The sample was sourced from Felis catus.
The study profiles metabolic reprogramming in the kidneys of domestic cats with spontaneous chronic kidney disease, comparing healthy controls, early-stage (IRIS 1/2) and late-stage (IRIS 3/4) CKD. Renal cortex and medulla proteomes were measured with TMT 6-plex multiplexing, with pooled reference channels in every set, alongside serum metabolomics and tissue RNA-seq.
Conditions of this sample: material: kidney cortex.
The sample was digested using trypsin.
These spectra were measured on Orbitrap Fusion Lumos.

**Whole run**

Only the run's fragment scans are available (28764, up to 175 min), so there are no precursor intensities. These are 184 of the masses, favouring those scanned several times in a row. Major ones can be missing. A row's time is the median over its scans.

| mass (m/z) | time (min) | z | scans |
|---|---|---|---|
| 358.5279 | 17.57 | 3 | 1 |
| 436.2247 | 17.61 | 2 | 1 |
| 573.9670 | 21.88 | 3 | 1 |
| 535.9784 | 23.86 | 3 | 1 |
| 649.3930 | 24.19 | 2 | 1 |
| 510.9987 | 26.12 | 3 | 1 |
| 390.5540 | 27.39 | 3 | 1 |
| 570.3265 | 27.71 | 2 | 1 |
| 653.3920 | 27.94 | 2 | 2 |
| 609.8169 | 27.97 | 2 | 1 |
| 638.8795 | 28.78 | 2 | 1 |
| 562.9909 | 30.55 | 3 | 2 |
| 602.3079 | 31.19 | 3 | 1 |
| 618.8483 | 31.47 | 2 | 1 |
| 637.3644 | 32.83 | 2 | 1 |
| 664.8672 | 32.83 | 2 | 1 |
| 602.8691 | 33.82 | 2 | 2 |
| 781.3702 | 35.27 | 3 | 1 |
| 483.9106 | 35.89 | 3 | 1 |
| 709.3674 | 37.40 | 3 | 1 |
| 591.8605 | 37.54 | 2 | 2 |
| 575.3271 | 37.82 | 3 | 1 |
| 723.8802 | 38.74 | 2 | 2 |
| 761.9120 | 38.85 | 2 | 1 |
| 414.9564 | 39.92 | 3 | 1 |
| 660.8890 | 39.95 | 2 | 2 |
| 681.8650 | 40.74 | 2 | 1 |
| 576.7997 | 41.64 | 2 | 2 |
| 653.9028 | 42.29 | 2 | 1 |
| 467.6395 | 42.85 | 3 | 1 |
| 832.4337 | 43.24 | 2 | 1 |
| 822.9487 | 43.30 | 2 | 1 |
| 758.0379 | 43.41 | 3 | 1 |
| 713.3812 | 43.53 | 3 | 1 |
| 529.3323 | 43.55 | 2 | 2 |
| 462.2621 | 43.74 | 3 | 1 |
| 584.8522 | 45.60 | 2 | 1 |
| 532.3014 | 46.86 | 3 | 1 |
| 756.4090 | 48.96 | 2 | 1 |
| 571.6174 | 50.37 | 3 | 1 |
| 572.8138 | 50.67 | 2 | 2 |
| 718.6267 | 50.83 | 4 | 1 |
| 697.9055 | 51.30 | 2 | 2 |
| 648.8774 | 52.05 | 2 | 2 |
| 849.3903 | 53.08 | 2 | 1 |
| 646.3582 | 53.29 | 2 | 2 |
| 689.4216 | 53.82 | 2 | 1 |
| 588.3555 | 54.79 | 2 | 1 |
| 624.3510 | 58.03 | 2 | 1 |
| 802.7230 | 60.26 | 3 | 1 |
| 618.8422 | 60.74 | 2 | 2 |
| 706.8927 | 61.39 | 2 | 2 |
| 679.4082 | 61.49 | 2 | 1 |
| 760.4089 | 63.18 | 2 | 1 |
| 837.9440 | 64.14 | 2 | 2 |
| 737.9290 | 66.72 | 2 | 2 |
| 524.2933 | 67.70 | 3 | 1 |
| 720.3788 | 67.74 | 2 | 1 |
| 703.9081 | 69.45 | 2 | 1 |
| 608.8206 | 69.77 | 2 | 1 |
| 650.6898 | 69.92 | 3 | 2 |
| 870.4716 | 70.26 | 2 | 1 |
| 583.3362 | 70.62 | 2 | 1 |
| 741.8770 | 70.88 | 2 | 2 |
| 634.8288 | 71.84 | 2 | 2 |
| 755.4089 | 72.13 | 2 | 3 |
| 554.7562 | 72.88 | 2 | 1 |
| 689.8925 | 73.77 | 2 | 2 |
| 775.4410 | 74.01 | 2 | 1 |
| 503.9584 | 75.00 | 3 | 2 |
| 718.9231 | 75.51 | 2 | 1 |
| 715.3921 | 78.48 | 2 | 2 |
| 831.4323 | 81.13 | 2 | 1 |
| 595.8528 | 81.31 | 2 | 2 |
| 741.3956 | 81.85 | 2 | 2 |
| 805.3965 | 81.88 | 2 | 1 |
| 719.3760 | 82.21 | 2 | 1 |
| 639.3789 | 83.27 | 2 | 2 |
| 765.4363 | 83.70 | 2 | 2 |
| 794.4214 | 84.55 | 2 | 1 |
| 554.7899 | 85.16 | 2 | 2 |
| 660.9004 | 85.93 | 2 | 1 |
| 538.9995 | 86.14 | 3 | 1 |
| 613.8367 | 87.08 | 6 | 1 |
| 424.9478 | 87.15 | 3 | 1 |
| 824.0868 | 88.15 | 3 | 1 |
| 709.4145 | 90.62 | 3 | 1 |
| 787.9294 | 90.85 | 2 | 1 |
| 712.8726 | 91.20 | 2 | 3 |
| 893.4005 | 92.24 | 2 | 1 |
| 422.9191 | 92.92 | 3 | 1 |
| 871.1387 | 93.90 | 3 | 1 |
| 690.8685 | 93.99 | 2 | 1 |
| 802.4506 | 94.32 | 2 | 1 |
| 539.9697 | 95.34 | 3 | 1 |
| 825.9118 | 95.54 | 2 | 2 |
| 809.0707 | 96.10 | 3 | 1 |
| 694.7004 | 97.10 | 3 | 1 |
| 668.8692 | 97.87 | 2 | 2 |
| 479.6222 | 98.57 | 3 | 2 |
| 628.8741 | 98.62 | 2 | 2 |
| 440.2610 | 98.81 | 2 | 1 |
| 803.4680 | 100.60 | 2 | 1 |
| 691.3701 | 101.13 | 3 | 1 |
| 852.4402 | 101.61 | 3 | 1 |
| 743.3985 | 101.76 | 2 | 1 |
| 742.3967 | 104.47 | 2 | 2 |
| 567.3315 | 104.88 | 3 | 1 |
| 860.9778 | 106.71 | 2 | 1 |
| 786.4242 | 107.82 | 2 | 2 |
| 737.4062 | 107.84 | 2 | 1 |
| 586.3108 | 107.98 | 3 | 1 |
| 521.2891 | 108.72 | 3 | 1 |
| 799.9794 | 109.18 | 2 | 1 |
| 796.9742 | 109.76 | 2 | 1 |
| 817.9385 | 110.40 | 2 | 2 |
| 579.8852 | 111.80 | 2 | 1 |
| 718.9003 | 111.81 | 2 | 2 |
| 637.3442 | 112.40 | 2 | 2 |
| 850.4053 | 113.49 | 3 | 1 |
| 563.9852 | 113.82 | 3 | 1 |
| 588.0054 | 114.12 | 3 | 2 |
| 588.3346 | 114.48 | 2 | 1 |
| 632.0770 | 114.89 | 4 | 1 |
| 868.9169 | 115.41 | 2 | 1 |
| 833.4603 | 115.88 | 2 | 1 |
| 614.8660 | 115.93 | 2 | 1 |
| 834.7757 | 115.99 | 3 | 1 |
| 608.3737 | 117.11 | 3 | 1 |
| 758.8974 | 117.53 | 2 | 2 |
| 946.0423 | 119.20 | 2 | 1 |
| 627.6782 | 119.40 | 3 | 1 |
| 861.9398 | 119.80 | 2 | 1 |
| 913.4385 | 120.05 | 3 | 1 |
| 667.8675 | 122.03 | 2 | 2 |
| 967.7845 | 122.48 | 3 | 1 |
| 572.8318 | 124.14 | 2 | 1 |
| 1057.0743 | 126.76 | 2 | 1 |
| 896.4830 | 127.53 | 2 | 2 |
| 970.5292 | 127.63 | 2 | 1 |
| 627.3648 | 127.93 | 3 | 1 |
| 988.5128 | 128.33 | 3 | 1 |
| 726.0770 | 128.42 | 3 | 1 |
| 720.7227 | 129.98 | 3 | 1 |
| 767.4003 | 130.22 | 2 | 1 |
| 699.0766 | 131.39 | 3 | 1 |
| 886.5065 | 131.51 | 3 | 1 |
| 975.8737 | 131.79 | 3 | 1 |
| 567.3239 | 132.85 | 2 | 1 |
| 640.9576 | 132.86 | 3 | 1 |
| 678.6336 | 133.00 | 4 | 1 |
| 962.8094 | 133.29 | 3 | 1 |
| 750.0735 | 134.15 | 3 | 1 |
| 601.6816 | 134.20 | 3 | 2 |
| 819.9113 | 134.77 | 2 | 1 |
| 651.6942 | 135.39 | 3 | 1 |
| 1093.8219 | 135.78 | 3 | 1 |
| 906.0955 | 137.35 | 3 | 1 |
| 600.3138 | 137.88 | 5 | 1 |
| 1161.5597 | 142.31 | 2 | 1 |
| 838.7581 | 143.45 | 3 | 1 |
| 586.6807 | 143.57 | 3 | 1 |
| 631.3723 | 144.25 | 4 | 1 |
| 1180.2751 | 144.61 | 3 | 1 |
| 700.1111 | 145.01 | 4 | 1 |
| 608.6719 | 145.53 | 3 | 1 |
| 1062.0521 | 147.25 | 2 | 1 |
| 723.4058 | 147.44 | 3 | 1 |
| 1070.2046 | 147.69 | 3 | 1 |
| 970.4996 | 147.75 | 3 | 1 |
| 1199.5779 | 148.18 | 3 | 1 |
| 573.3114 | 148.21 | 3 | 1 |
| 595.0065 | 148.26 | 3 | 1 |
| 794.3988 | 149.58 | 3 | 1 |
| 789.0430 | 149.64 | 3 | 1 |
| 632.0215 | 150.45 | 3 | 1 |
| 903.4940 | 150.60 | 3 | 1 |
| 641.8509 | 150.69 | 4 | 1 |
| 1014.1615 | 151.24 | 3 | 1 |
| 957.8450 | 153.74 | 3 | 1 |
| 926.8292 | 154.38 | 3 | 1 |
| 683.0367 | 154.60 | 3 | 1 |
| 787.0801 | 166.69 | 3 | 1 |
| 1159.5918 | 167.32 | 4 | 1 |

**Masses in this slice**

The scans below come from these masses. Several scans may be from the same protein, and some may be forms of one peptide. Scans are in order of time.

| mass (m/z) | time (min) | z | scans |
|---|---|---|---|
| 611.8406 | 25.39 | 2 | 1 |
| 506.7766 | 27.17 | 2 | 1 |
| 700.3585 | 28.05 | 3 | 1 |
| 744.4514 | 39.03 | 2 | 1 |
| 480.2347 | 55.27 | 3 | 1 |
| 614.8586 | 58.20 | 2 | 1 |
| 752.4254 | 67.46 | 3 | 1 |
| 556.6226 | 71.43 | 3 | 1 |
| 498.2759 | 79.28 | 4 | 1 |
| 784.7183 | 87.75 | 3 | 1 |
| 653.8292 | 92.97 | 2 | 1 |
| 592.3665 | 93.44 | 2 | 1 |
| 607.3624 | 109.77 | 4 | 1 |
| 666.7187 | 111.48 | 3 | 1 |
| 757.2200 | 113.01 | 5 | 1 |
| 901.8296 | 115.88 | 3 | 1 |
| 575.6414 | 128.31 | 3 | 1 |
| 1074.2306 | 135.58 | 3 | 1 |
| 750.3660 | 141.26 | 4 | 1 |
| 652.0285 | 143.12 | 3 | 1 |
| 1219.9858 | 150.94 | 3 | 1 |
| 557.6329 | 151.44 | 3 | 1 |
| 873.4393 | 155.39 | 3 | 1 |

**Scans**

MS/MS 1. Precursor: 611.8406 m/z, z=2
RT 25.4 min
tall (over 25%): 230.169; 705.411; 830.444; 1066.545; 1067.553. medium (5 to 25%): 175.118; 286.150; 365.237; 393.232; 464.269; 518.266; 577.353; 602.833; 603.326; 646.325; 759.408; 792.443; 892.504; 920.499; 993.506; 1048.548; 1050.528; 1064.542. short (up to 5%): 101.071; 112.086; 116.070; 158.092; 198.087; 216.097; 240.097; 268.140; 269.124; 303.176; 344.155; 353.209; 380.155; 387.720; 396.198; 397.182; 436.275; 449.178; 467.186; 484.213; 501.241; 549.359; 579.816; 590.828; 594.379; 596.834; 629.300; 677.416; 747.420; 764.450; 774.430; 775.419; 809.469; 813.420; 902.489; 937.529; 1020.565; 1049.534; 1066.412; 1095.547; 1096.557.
Peak annotations: imm Q = 101.071, imm R-NH3 = 112.086, y1-NH3 = 158.092, y1 = 175.118, int(QS-H2O) = 198.087, int(QS) = 216.097, tag ion = 230.169, y2-NH3 = 286.150, y2 = 303.176, int(QSQ) = 344.155, a1 = 365.237, b1 = 393.232, a2 = 436.275, b2 = 464.269, y4-NH3 = 501.241, y4 = 518.266, a3 = 549.359, b3 = 577.353, parent-H2O(2+) = 602.833, parent-NH3(2+) = 603.326, y5-NH3 = 629.300, y5 = 646.325, a4 = 677.416, b4 = 705.411, y6 = 759.408, a5 = 764.450, b5-H2O = 774.430, b5-NH3 = 775.419, b5 = 792.443, y7-NH3 = 813.420, y7 = 830.444, a6 = 892.504, b6-H2O = 902.489, b6 = 920.499
Possible sequences:
  [+229.1629]-YALQSQQR	almost certain, 99%
Protein: Acetyl-CoA acyltransferase 2 (ACAA2, A0ABI7Y556)

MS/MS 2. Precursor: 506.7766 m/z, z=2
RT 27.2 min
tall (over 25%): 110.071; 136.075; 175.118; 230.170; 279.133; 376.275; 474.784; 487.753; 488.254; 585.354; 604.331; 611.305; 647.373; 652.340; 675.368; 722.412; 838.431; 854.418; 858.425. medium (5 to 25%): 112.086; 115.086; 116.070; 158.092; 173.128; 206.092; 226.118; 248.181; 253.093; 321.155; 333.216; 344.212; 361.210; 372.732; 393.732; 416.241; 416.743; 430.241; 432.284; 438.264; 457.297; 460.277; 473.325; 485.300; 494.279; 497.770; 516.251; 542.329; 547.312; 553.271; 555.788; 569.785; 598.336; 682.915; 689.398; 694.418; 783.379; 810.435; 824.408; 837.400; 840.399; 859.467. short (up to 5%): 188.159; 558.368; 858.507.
Peak annotations: imm R-NH3 = 112.086, imm Y = 136.075, y1-NH3 = 158.092, y1 = 175.118, tag ion = 230.170, y2-NH3 = 321.155, a1 = 333.216, b1 = 361.210, a2 = 432.284, b2 = 460.277, parent-H2O(2+) = 497.770, b3 = 547.312, y5 = 553.271, b4 = 604.331, a5 = 647.373, y6 = 652.340, b5 = 675.368, a6 = 810.435, b6 = 838.431
Possible sequences:
  [+229.1629]-MVSGAYR	almost certain, 99%
Protein: Methylmalonyl-CoA mutase, mitochondrial (MMUT, A0ABI7YG47)

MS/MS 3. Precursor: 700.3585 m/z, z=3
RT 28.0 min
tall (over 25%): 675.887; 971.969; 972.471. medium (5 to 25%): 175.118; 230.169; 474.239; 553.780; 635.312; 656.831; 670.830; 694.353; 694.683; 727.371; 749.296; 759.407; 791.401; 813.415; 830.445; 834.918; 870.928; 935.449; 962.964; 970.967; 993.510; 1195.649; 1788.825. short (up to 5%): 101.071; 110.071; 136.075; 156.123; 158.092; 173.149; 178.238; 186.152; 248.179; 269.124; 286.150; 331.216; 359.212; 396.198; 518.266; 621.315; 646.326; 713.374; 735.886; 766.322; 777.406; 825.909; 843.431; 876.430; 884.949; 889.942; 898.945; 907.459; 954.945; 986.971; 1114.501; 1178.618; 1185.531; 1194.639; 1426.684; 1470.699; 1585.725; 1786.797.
Compared with scan 1, the neutral mass is about 876.39 Da heavier. Shared peaks include that scan's y1, y4, y5, y6 and y7.
Peak annotations: imm Q = 101.071, imm Y = 136.075, y1-NH3 = 158.092, y1 = 175.118, tag ion = 230.169, y2-NH3 = 286.150, a1 = 331.216, b1 = 359.212, b2 = 474.239, y4 = 518.266, b5(2+) = 553.780, b6(2+) = 635.312, y5 = 646.326, b7(2+) = 670.830, y9(2+) = 675.887, parent-H2O(3+) = 694.353, parent-NH3(3+) = 694.683, b8(2+) = 727.371, b4 = 749.296, y6 = 759.407, b9(2+) = 791.401, y11(2+) = 813.415, b10-H2O(2+) = 825.909, y7 = 830.445, b10(2+) = 834.918, y12(2+) = 870.928, b11-H2O(2+) = 889.942, b11(2+) = 898.945, y8 = 993.510
Possible sequences:
  [+229.1629]-EDC[+57.0215]DK[+229.1629]YALQSQQR	almost certain, 99%
Protein: Acetyl-CoA acyltransferase 2 (ACAA2, A0ABI7Y556)

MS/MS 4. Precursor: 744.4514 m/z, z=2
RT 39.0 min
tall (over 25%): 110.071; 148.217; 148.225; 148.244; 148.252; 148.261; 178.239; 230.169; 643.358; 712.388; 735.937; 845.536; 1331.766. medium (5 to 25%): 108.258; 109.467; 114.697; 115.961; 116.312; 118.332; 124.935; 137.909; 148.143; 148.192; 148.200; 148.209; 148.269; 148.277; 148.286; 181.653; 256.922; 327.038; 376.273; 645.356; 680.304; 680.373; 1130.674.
Peak annotations: tag ion = 230.169, y1 = 376.273, b4 = 643.358, parent-NH3(2+) = 735.937, y5 = 845.536, y8 = 1130.674
Possible sequences:
  [+229.1629]-QIGDALREK[+229.1629]	about even, 55%
Protein: aldehyde dehydrogenase (NAD(+)) (ALDH7A1, A0ABI7ZXA3), if the peptide is right

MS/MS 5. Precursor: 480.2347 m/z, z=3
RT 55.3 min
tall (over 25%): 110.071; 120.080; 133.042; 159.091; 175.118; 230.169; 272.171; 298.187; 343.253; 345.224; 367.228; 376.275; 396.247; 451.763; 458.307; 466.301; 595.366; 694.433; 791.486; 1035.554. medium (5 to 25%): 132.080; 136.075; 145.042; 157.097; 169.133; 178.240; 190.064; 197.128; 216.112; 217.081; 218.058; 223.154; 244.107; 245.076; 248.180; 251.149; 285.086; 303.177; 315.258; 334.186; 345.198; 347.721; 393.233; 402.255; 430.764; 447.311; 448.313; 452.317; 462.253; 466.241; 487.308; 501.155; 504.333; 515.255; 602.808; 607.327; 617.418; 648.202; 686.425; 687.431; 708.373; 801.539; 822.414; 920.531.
Peak annotations: imm H = 110.071, a1 = 133.042, imm W = 159.091, int(PV-CO) = 169.133, y1 = 175.118, a2 = 190.064, int(PV) = 197.128, int(GW-CO) = 216.112, int(DE-CO) = 217.081, b2 = 218.058, int(HI-CO) = 223.154, int(GW) = 244.107, int(DE) = 245.076, int(HI) = 251.149, y5(2+) = 298.187, int(PVH) = 334.186, y3 = 345.224, y6(2+) = 347.721, y7(2+) = 396.247, y8-H2O(2+) = 451.763, y4 = 458.307, b4-H2O = 501.155, y5 = 595.366, y10-NH3(2+) = 602.808, b5 = 648.202, y6 = 694.433, y7 = 791.486, y8 = 920.531, y9 = 1035.554
Possible sequences:
  C[+57.0215]GWDEPVHIAVR	almost certain, 99%
Protein: Acyl-CoA thioesterase 2 (LOC101092274, A0ABI8A1C5)

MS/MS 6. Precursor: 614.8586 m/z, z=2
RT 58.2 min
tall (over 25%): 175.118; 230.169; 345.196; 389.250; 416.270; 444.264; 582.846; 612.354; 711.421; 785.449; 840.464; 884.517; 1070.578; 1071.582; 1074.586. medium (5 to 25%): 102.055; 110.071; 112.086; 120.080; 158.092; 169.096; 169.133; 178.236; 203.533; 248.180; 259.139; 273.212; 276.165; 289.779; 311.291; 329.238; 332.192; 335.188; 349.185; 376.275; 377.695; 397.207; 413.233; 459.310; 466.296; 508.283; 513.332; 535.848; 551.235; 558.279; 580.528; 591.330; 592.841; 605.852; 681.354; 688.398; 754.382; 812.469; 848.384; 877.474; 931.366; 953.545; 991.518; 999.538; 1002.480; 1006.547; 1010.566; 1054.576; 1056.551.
Peak annotations: imm E = 102.055, imm R-NH3 = 112.086, y1-NH3 = 158.092, int(PA) = 169.096, y1 = 175.118, tag ion = 230.169, y2-NH3 = 259.139, y2 = 276.165, b1 = 345.196, y3 = 389.250, int(PAVE) = 397.207, a2 = 416.270, b2 = 444.264, parent-H2O(2+) = 605.852, b4 = 612.354, y6 = 688.398, b5 = 711.421, y7 = 785.449, a6 = 812.469, b6 = 840.464, y8 = 884.517, b7 = 953.545
Possible sequences:
  [+229.1629]-DVPAVEITR	almost certain, 99%
Protein: Amine oxidase (MAOA, A0ABI7VTN5)

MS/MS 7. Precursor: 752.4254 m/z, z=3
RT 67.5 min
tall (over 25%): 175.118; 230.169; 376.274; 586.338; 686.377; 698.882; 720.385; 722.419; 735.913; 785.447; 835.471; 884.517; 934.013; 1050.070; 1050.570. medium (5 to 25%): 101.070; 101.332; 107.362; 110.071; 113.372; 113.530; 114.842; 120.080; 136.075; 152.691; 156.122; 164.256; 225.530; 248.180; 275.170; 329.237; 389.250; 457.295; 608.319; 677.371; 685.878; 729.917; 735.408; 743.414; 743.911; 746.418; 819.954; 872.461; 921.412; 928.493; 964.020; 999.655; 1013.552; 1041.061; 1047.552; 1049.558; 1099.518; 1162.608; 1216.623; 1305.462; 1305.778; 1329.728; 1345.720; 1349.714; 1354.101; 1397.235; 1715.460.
Against scan 6, this peptide measures about 1026.55 Da heavier. Recurring here: that scan's y1, y3, y7 and y8.
Peak annotations: imm Q = 101.070, y1 = 175.118, tag ion = 230.169, b1 = 329.237, y3 = 389.250, b2 = 457.295, b3 = 586.338, b8-H2O(2+) = 677.371, b8(2+) = 686.377, y11(2+) = 722.419, b9(2+) = 735.913, parent-H2O(3+) = 746.418, y7 = 785.447, b11(2+) = 819.954, y13(2+) = 835.471, y8 = 884.517, b13(2+) = 934.013, y15(2+) = 964.020
Possible sequences:
  [+229.1629]-VQEPESK[+229.1629]DVPAVEITR	almost certain, 99%
Protein: Amine oxidase (MAOA, A0ABI7VTN5)

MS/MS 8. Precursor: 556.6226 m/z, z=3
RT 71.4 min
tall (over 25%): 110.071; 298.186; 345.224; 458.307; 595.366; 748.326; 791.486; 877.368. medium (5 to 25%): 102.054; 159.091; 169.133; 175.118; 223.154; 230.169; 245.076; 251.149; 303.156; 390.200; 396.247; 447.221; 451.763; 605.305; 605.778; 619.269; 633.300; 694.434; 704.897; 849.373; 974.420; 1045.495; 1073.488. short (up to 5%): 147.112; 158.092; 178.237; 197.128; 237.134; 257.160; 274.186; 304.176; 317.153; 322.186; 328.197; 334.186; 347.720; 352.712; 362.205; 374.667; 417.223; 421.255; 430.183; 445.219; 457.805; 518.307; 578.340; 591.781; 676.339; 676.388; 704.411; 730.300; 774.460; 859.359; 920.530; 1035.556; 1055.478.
Compared with scan 5, this peptide measures about 229.16 Da heavier. Shared peaks include that scan's y5, y5(2+), y6, y6(2+), y7, y7(2+), y8 and y9. Moved by the same mass: that scan's b2 to 447.221, b5 to 877.368.
Peak annotations: imm E = 102.054, imm H = 110.071, y1-NH3 = 158.092, imm W = 159.091, int(PV-CO) = 169.133, y1 = 175.118, int(PV) = 197.128, int(HI-CO) = 223.154, tag ion = 230.169, int(VH) = 237.134, int(DE) = 245.076, int(HI) = 251.149, y2-NH3 = 257.160, y2 = 274.186, y5(2+) = 298.186, int(HIA) = 322.186, y3-NH3 = 328.197, int(PVH) = 334.186, y3 = 345.224, y6(2+) = 347.720, a1 = 362.205, b1 = 390.200, y7(2+) = 396.247, int(VHIA) = 421.255, b2 = 447.221, y8-H2O(2+) = 451.763, y4 = 458.307, int(PVHIA) = 518.307, y5-NH3 = 578.340, y5 = 595.366, a3 = 605.305, b8(2+) = 605.778, b3 = 633.300, y6 = 694.434, b4 = 748.326, y7-NH3 = 774.460, y7 = 791.486, a5 = 849.373, b5-H2O = 859.359, b5 = 877.368, y8 = 920.530, b6 = 974.420, y9 = 1035.556, a7 = 1045.495, b7-H2O = 1055.478, b7 = 1073.488
Possible sequences:
  [+229.1629]-C[+57.0215]GWDEPVHIAVR	almost certain, 99%
Protein: Acyl-CoA thioesterase 2 (LOC101092274, A0ABI8A1C5)

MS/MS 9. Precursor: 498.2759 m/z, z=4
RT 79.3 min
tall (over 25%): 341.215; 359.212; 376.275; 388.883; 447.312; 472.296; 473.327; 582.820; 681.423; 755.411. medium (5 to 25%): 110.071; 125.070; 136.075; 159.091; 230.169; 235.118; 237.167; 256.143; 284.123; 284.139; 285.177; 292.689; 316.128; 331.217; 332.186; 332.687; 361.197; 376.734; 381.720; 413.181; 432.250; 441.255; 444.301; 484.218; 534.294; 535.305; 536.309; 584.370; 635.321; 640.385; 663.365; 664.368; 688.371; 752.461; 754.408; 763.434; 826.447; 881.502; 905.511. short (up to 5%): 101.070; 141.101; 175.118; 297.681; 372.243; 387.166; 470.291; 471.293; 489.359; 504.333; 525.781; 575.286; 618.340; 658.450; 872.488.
Peak annotations: imm H = 110.071, imm W = 159.091, tag ion = 230.169, int(PH) = 235.118, int(PW-CO) = 256.143, int(PAD) = 284.123, int(PW) = 284.139, y3(2+) = 292.689, int(WE) = 316.128, a1 = 331.217, y4(2+) = 341.215, b1 = 359.212, y1 = 376.275, y5(2+) = 376.734, int(WEA) = 387.166, y8(3+) = 388.883, int(PWE) = 413.181, y6-H2O(2+) = 432.250, y6(2+) = 441.255, a2 = 444.301, y2 = 447.312, b2 = 472.296, int(APWE) = 484.218, y7-NH3(2+) = 525.781, y7(2+) = 534.294, y8(2+) = 582.820, y3 = 584.370, y9(2+) = 618.340, b4 = 640.385, y4 = 681.423, y5 = 752.461, b5 = 755.411, b6 = 826.447, y6 = 881.502
Possible sequences:
  [+229.1629]-EIPADAPWEAPHAK[+229.1629]	almost certain, 99%
Protein: Amine oxidase (MAOA, A0ABI7VTN5)

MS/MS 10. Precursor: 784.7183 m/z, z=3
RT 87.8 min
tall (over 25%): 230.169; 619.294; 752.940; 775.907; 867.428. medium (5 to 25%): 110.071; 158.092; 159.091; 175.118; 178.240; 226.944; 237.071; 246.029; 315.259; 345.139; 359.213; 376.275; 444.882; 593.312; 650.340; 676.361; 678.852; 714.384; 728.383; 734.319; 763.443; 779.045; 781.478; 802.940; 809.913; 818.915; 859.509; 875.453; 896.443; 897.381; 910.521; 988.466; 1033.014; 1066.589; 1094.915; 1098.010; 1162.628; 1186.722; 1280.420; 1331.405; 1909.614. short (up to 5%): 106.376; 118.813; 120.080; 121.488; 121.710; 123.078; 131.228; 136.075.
Peak annotations: imm Y = 136.075, y1-NH3 = 158.092, imm W = 159.091, y1 = 175.118, tag ion = 230.169, b1 = 359.213, y6 = 619.294, b9(2+) = 650.340, b10(2+) = 678.852, b11(2+) = 728.383, y7 = 734.319, parent-NH3(3+) = 779.045, b5-NH3 = 781.478, b12(2+) = 809.913, b13(2+) = 867.428, y8 = 897.381, b6-NH3 = 910.521, y18-H2O(2+) = 988.466
Possible sequences:
  [+229.1629]-ELGLREENEGVYN[+0.9840]GSWGGR	highly likely, 90%
Protein: aldehyde dehydrogenase (NAD(+)) (ALDH7A1, A0ABI7ZXA3)

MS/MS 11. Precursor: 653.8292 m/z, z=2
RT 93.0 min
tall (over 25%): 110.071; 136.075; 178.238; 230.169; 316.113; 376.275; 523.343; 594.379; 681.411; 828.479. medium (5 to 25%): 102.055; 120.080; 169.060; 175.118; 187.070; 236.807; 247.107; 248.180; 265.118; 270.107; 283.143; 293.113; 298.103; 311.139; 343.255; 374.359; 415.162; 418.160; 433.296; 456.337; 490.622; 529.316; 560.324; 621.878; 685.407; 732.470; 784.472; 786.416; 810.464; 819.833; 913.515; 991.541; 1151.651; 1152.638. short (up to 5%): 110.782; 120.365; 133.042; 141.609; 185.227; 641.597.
Peak annotations: none made
Possible sequences: no reliable match

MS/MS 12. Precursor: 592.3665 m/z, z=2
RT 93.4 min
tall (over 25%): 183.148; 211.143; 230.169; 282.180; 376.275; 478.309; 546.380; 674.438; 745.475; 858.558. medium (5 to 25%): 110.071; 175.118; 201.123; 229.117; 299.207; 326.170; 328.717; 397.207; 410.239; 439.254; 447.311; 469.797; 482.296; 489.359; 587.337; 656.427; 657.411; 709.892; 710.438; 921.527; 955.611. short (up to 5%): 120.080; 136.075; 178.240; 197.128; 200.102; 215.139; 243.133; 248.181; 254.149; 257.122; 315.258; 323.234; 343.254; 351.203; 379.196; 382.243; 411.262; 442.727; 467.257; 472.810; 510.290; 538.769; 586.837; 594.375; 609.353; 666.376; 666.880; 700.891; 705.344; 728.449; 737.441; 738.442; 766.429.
Peak annotations: int(LP-CO) = 183.148, int(AQ) = 200.102, a2 = 201.123, int(LP) = 211.143, b2 = 229.117, tag ion = 230.169, int(AQG) = 257.122, int(PLA) = 282.180, b3 = 326.170, y1 = 376.275, int(PLAQ) = 410.239, a4 = 411.262, b4 = 439.254, int(PLAQG) = 467.257, y7-NH3(2+) = 469.797, y7(2+) = 478.309, a5 = 482.296, y2 = 489.359, b5 = 510.290, y3 = 546.380, y4-H2O = 656.427, y4-NH3 = 657.411, y4 = 674.438, y5-NH3 = 728.449, y5 = 745.475, y6 = 858.558, y7 = 955.611
Possible sequences:
  DLPLAQGIK[+229.1629]	almost certain, 99%
Protein: aldehyde dehydrogenase (NAD(+)) (ALDH7A1, A0ABI7ZXA3)

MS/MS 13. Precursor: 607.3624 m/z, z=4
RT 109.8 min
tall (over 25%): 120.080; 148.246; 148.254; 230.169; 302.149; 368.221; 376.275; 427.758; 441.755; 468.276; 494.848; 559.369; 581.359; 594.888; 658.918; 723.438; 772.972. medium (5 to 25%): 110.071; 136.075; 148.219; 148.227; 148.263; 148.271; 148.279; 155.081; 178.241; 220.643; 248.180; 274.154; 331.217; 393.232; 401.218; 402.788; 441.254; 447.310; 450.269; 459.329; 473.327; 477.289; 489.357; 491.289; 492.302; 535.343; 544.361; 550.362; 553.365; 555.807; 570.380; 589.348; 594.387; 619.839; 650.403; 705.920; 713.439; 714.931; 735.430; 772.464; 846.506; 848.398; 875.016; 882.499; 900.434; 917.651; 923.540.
Peak annotations: imm H = 110.071, imm F = 120.080, int(PG) = 155.081, tag ion = 230.169, int(PGF) = 302.149, b1 = 331.217, b5(2+) = 368.221, y1 = 376.275, int(PGFV) = 401.218, y3(2+) = 402.788, b6(2+) = 441.755, y2 = 447.310, b2-H2O = 450.269, y4(2+) = 459.329, b2 = 468.276, b7(2+) = 491.289, y5(2+) = 494.848, y6-H2O(2+) = 550.362, a3 = 553.365, b8(2+) = 555.807, y6(2+) = 559.369, b3 = 581.359, y7(2+) = 594.888, b9(2+) = 619.839, y8-NH3(2+) = 650.403, y8(2+) = 658.918, y9-NH3(2+) = 714.931, y9(2+) = 723.438, b5 = 735.430, y10(2+) = 772.972, y11(2+) = 846.506, y12(2+) = 875.016, b6 = 882.499, y4 = 917.651, y13(2+) = 923.540
Possible sequences:
  [+229.1629]-THLPGFVEQAEALK[+229.1629]AK[+229.1629]	almost certain, 99%
Protein: Peroxiredoxin-5 (A0ABI7YRC6)

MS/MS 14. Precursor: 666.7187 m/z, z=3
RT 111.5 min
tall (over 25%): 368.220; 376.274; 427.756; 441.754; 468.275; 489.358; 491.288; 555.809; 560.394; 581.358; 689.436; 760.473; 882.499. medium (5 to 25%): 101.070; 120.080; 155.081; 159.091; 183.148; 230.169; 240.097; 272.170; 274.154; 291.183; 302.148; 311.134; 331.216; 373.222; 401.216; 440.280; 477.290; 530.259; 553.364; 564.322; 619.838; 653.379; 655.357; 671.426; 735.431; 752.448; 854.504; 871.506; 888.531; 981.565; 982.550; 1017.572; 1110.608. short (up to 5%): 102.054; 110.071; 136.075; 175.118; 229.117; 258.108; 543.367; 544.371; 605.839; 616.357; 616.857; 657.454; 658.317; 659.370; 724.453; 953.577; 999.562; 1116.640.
Relative to scan 13, this peptide measures about 428.29 Da lighter. Recurring here: scan 13's b5, b5(2+), b6, b6(2+), b7(2+), b8(2+), b9(2+) and y1. Moved by the same mass: scan 13's y4 to 489.358 (y2 here).
Peak annotations: imm Q = 101.070, imm E = 102.054, imm H = 110.071, imm F = 120.080, int(PG) = 155.081, int(VE) = 229.117, tag ion = 230.169, int(EQ-H2O) = 240.097, int(EQ) = 258.108, b3(2+) = 291.183, int(PGF) = 302.148, b1 = 331.216, b5(2+) = 368.220, y1 = 376.274, int(PGFV) = 401.216, a2 = 440.280, b6(2+) = 441.754, b2 = 468.275, y2 = 489.358, b7(2+) = 491.288, int(PGFVE) = 530.259, y3-NH3 = 543.367, a3 = 553.364, b8(2+) = 555.809, y3 = 560.394, b3 = 581.358, b9(2+) = 619.838, b10(2+) = 655.357, int(PGFVEQ) = 658.317, y4-H2O = 671.426, y4 = 689.436, b5 = 735.431, y5 = 760.473, a6 = 854.504, y6-NH3 = 871.506, b6 = 882.499, y6 = 888.531, a7 = 953.577, b7 = 981.565, y7-H2O = 999.562, y7 = 1017.572, b8 = 1110.608, y8 = 1116.640
Possible sequences:
  [+229.1629]-THLPGFVEQAEALK[+229.1629]	almost certain, 99%
Protein: Peroxiredoxin-5 (A0ABI7YRC6)

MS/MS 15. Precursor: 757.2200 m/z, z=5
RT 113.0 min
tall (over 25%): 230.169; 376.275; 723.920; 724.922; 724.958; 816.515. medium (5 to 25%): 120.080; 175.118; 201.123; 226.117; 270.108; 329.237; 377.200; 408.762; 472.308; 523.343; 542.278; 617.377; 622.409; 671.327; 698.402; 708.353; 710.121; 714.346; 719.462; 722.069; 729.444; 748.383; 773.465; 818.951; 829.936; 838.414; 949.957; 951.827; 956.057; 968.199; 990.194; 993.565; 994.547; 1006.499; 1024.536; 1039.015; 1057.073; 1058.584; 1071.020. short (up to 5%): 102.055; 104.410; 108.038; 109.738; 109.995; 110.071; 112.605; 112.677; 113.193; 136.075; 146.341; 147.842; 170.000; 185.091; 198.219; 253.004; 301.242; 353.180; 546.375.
Peak annotations: imm E = 102.055, imm H = 110.071, imm F = 120.080, tag ion = 230.169, y1 = 376.275, y5(2+) = 408.762, y2 = 523.343, y3 = 622.409, b15(3+) = 671.327, b16(3+) = 714.346, y4 = 719.462, y5 = 816.515, b14(2+) = 949.957, b20(3+) = 951.827, b15(2+) = 1006.499, b16(2+) = 1071.020
Possible sequences:
  [+229.1629]-QMM[+15.9949]QVDEHARPQTTLEQLNK[+229.1629]LPPVFK[+229.1629]	about even, 50%
  [+229.1629]-QM[+15.9949]MQVDEHARPQTTLEQLNK[+229.1629]LPPVFK[+229.1629]	about even, 40%
Protein: Acetyl-CoA acyltransferase 2 (ACAA2, A0ABI7Y556)

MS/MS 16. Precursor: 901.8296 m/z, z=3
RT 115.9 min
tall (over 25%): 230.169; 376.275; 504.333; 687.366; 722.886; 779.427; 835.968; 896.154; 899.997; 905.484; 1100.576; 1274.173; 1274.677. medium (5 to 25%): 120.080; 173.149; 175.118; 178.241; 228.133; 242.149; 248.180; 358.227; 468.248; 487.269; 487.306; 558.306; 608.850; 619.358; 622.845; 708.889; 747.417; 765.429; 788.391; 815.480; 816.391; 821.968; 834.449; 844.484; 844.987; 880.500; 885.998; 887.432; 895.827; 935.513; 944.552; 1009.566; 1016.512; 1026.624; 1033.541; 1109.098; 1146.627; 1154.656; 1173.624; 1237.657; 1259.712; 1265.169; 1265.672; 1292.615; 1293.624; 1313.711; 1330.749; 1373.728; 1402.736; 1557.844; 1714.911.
Peak annotations: tag ion = 230.169, int(LQ) = 242.149, b1 = 358.227, y1 = 376.275, b2 = 487.269, y2-NH3 = 487.306, y2 = 504.333, b3 = 558.306, y3 = 619.358, b7(2+) = 622.845, b8(2+) = 687.366, b9(2+) = 722.886, y4 = 747.417, b10(2+) = 779.427, a5 = 788.391, b5 = 816.391, y5 = 834.449, b11(2+) = 835.968, b6 = 887.432, parent-H2O(3+) = 895.827, parent-NH3(3+) = 896.154, b12(2+) = 899.997, y6 = 905.484, b13(2+) = 935.513, y13(2+) = 944.552, y7-NH3 = 1016.512, y7 = 1033.541, b16(2+) = 1100.576, y16(2+) = 1109.098, y8 = 1146.627, y17(2+) = 1173.624, y9 = 1259.712, y10-NH3 = 1313.711, y10 = 1330.749, b8 = 1373.728, b10 = 1557.844
Possible sequences:
  [+229.1629]-QEAEEAK[+229.1629]EALLQASQDQK[+229.1629]	almost certain, 99%
Protein: FERM domain-containing protein (MSN, A0ABI7X2K5)

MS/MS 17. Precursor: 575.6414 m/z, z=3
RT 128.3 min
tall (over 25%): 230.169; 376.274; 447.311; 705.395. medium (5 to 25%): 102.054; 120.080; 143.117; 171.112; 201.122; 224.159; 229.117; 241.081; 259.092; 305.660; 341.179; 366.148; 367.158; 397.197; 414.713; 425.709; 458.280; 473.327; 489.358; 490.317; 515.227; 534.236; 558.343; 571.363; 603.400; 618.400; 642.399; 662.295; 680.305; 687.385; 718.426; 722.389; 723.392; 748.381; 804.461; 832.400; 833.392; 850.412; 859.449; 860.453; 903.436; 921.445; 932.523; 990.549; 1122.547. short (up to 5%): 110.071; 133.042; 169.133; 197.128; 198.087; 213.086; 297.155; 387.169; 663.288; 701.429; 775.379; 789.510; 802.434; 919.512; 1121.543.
Peak annotations: imm E = 102.054, imm F = 120.080, int(LG-CO) = 143.117, int(LG) = 171.112, b2-H2O = 198.087, int(VE-CO) = 201.122, y2(2+) = 224.159, int(VE) = 229.117, tag ion = 230.169, int(EE-H2O) = 241.081, int(EE) = 259.092, b3-H2O = 297.155, int(SMF) = 366.148, y1 = 376.274, y2 = 447.311, b5-H2O = 515.227, y3-H2O = 558.343, b6-H2O = 662.295, b6 = 680.305, y4-H2O = 687.385, y4 = 705.395, b7-H2O = 775.379, y5 = 804.461, b8-H2O = 832.400, b8 = 850.412, b9-H2O = 903.436, b9 = 921.445, y7 = 932.523
Possible sequences:
  QSVSMFLGAVEEAK[+229.1629]	almost certain, 99%
Protein: aldehyde dehydrogenase (NAD(+)) (ALDH7A1, A0ABI7ZXA3)

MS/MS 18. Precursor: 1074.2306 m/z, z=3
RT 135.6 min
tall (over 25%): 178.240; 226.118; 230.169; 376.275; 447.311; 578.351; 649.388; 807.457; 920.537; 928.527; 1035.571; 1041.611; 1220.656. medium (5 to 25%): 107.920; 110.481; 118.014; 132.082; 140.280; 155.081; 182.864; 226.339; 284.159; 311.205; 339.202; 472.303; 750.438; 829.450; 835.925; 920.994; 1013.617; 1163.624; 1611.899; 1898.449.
Peak annotations: int(PG) = 155.081, int(PGA) = 226.118, tag ion = 230.169, int(LPGA) = 339.202, y1 = 376.275, y2 = 447.311, int(NK[+229.1629]) = 472.303, y3 = 578.351, y4 = 649.388, y5 = 750.438, y6 = 807.457, y7 = 920.537, b15(2+) = 920.994, b6 = 928.527, a7 = 1013.617, y8 = 1035.571, b7 = 1041.611, y10 = 1163.624, y11 = 1220.656
Possible sequences:
  VLEDNK[+229.1629]LPGAIC[+57.0215]SLTC[+57.0215]GGADIGTAMAK[+229.1629]	almost certain, 99%
Protein: aldehyde dehydrogenase (NAD(+)) (ALDH7A1, A0ABI7ZXA3)

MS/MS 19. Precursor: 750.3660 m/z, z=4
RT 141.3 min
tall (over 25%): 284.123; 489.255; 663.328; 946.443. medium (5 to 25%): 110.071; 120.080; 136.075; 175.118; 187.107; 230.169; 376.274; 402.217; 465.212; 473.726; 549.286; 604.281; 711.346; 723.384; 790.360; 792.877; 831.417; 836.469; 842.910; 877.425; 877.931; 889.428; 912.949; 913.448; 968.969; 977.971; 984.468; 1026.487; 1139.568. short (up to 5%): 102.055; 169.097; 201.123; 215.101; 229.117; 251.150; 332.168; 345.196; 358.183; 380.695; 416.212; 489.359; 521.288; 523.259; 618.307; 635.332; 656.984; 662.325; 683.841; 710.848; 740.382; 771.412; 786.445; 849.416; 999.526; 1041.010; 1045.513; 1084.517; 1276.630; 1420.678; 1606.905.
Peak annotations: imm E = 102.055, imm H = 110.071, imm F = 120.080, imm Y = 136.075, int(PA) = 169.097, y1 = 175.118, int(DV-CO) = 187.107, int(VE-CO) = 201.123, int(DV) = 215.101, int(VE) = 229.117, tag ion = 230.169, int(HL) = 251.150, int(PAD) = 284.123, b1 = 345.196, b2 = 402.217, y3 = 489.255, a3 = 521.288, b3 = 549.286, y4 = 604.281, a4 = 635.332, b4 = 663.328, y11(2+) = 710.848, y11(2+) isotope = 711.346, y5 = 790.360, b6 = 831.417, y14(2+) = 877.425, y14(2+) isotope = 877.931, y6 = 889.428, y15(2+) = 912.949, y15(2+) isotope = 913.448, b7 = 946.443, b17-H2O(2+) = 977.971, y7 = 1026.487, b8 = 1045.513, y18(2+) = 1084.517, y8 = 1139.568, y9 = 1276.630, y11 = 1420.678
Possible sequences:
  [+229.1629]-DGFNPADVEAGLYGSHLHVWDWQR	almost certain, 99%
Protein: Methanethiol oxidase (SELENBP1, A0ABI7Z859)

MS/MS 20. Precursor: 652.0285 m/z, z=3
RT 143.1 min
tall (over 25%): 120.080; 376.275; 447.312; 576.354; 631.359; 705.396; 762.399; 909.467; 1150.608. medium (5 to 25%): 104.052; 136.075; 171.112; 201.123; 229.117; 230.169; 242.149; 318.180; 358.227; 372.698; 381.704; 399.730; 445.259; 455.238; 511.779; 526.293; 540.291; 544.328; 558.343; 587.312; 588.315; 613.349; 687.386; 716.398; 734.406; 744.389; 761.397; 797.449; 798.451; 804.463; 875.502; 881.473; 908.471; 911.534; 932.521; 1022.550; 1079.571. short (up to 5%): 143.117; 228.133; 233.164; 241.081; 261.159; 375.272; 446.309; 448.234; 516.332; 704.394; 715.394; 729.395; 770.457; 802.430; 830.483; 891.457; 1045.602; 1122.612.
Relative to scan 17, this peptide measures about 229.16 Da heavier. Recurring here: scan 17's y1, y2, y4, y5 and y7. Shifted by that mass: that scan's b6 to 909.467, b8 to 1079.571, b9 to 1150.608.
Peak annotations: imm M = 104.052, imm F = 120.080, int(LG-CO) = 143.117, int(LG) = 171.112, int(VE-CO) = 201.123, int(GAV) = 228.133, int(VE) = 229.117, tag ion = 230.169, int(FL-CO) = 233.164, int(LGA) = 242.149, int(FL) = 261.159, int(FLG) = 318.180, b1 = 358.227, y1 = 376.275, b2 = 445.259, y2 = 447.312, a3 = 516.332, b3 = 544.328, y3-H2O = 558.343, y3 = 576.354, b4-H2O = 613.349, b4 = 631.359, y4-H2O = 687.386, y4 = 705.396, a5 = 734.406, b5-H2O = 744.389, b5 = 762.399, y5 = 804.463, y6 = 875.502, a6 = 881.473, b6-H2O = 891.457, b6 = 909.467, y7 = 932.521, b7 = 1022.550, y8 = 1045.602, b8 = 1079.571, a9 = 1122.612, b9 = 1150.608
Possible sequences:
  [+229.1629]-QSVSMFLGAVEEAK[+229.1629]	almost certain, 99%
Protein: aldehyde dehydrogenase (NAD(+)) (ALDH7A1, A0ABI7ZXA3)

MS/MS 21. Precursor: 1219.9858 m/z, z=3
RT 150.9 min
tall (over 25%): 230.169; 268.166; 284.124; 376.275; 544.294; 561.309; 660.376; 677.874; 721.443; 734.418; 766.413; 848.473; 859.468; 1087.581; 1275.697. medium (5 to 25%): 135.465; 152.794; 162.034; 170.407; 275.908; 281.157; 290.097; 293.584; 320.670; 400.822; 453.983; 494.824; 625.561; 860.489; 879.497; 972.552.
Peak annotations: tag ion = 230.169, int(PLG) = 268.166, b3(2+) = 281.157, int(PAD) = 284.124, int(DSS) = 290.097, y1 = 376.275, b8(2+) = 544.294, b3 = 561.309, b4 = 660.376, b11(2+) = 677.874, b12(2+) = 734.418, y5 = 766.413, b14(2+) = 848.473, b6 = 859.468, y6 = 879.497, b7 = 972.552, b8 = 1087.581, y10 = 1275.697
Possible sequences:
  [+229.1629]-GHHVAQLDPLGILDADLDSSVPADIISSTDK[+229.1629]	highly likely, 90%
Protein: 2-oxoglutarate dehydrogenase complex component E1 (OGDH, A0ABI7XT75)

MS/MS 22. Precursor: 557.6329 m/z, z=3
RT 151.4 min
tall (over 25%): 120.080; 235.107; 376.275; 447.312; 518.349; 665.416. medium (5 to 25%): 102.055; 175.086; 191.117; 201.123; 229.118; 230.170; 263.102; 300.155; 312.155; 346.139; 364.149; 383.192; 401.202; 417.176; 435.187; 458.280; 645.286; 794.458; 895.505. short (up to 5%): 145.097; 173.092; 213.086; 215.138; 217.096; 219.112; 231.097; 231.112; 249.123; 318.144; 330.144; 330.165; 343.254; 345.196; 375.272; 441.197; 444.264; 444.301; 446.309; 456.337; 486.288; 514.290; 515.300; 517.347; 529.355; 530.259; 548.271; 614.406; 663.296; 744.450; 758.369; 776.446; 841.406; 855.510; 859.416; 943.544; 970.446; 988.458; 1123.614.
Peak annotations: imm E = 102.055, imm F = 120.080, int(TA-CO) = 145.097, int(TA) = 173.092, int(FA-CO) = 191.117, int(ID-CO) = 201.123, int(TE-H2O) = 213.086, int(LT) = 215.138, int(FA) = 219.112, int(ID) = 229.118, tag ion = 230.170, int(TE) = 231.097, int(FT-H2O) = 231.112, a2 = 235.107, int(FT) = 249.123, b2 = 263.102, int(AID) = 300.155, int(DLT-H2O) = 312.155, int(DLT) = 330.165, b3-H2O = 346.139, b3 = 364.149, y1 = 376.275, int(TAID) = 401.202, b4-H2O = 417.176, b4 = 435.187, y2 = 447.312, y3 = 518.349, b5-H2O = 530.259, b5 = 548.271, b6-H2O = 645.286, b6 = 663.296, y4 = 665.416, b7-H2O = 758.369, y5-H2O = 776.446, y5 = 794.458, b8-H2O = 859.416, y6 = 895.505, b9-H2O = 988.458, y8 = 1123.614
Possible sequences:
  DFTAIDLTEFAAK[+229.1629]	almost certain, 99%
Protein: Acetyl-CoA acyltransferase 2 (ACAA2, A0ABI7Y556)

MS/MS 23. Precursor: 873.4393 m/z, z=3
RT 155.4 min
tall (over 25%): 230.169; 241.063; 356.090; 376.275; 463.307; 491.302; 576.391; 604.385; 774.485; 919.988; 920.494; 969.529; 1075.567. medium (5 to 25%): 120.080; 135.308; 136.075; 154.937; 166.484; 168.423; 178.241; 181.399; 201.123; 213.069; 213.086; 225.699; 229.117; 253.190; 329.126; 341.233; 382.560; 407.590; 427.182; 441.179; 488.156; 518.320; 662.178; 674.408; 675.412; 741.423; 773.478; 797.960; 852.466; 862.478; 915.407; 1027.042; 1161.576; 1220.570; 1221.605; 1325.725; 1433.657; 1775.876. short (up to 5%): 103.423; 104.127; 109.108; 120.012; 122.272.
Peak annotations: none made
Possible sequences: unidentified

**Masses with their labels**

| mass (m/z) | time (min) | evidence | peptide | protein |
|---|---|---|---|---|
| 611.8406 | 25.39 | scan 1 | [+229.1629]-YALQSQQR | ACAA2 |
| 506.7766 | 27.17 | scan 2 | [+229.1629]-MVSGAYR | MMUT |
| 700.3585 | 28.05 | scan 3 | [+229.1629]-EDC[+57.0215]DK[+229.1629]YALQSQQR | ACAA2 |
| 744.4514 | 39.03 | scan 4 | [+229.1629]-QIGDALREK[+229.1629] (uncertain) | ALDH7A1, if the peptide is right |
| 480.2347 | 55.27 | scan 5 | C[+57.0215]GWDEPVHIAVR | Acyl-CoA thioesterase 2 (A0ABI8A1C5) |
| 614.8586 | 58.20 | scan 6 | [+229.1629]-DVPAVEITR | MAOA |
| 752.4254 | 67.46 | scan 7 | [+229.1629]-VQEPESK[+229.1629]DVPAVEITR | MAOA |
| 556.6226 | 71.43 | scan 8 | [+229.1629]-C[+57.0215]GWDEPVHIAVR | Acyl-CoA thioesterase 2 (A0ABI8A1C5) |
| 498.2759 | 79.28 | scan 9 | [+229.1629]-EIPADAPWEAPHAK[+229.1629] | MAOA |
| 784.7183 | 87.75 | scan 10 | [+229.1629]-ELGLREENEGVYN[+0.9840]GSWGGR | ALDH7A1 |
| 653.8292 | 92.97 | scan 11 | unlabelled | - |
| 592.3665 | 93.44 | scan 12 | DLPLAQGIK[+229.1629] | ALDH7A1 |
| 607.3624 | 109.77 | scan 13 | [+229.1629]-THLPGFVEQAEALK[+229.1629]AK[+229.1629] | Peroxiredoxin-5 (A0ABI7YRC6) |
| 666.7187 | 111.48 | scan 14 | [+229.1629]-THLPGFVEQAEALK[+229.1629] | Peroxiredoxin-5 (A0ABI7YRC6) |
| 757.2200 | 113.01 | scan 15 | [+229.1629]-QMM[+15.9949]QVDEHARPQTTLEQLNK[+229.1629]LPPVFK[+229.1629] (site uncertain) | ACAA2 |
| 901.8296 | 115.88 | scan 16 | [+229.1629]-QEAEEAK[+229.1629]EALLQASQDQK[+229.1629] | MSN |
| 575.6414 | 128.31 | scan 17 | QSVSMFLGAVEEAK[+229.1629] | ALDH7A1 |
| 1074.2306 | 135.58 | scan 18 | VLEDNK[+229.1629]LPGAIC[+57.0215]SLTC[+57.0215]GGADIGTAMAK[+229.1629] | ALDH7A1 |
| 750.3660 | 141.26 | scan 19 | [+229.1629]-DGFNPADVEAGLYGSHLHVWDWQR | SELENBP1 |
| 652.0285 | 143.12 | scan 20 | [+229.1629]-QSVSMFLGAVEEAK[+229.1629] | ALDH7A1 |
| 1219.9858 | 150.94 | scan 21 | [+229.1629]-GHHVAQLDPLGILDADLDSSVPADIISSTDK[+229.1629] | OGDH |
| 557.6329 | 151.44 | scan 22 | DFTAIDLTEFAAK[+229.1629] | ACAA2 |
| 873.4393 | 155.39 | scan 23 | unlabelled | - |

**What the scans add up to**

- Scans 1, 3, 15 and 22: 4 peptides of Acetyl-CoA acyltransferase 2 (ACAA2, A0ABI7Y556). These scans cover residues 26-38, 177-189 and 215-240 of its 397 residues.
- Scans 6, 7 and 9: 3 peptides of Amine oxidase (MAOA, A0ABI7VTN5). These scans cover residues 736-749 and 1072-1087 of its 1126 residues.
- Scans 10, 12, 17, 18 and 20: 4 peptides of aldehyde dehydrogenase (NAD(+)) (ALDH7A1, A0ABI7ZXA3). These scans cover residues 119-137, 312-338, 451-464 and 604-612 of its 614 residues. Scan 4 may belong here too.
- Scans 13 and 14: 2 peptides of Peroxiredoxin-5 (A0ABI7YRC6). These scans cover residues 49-64 of its 160 residues.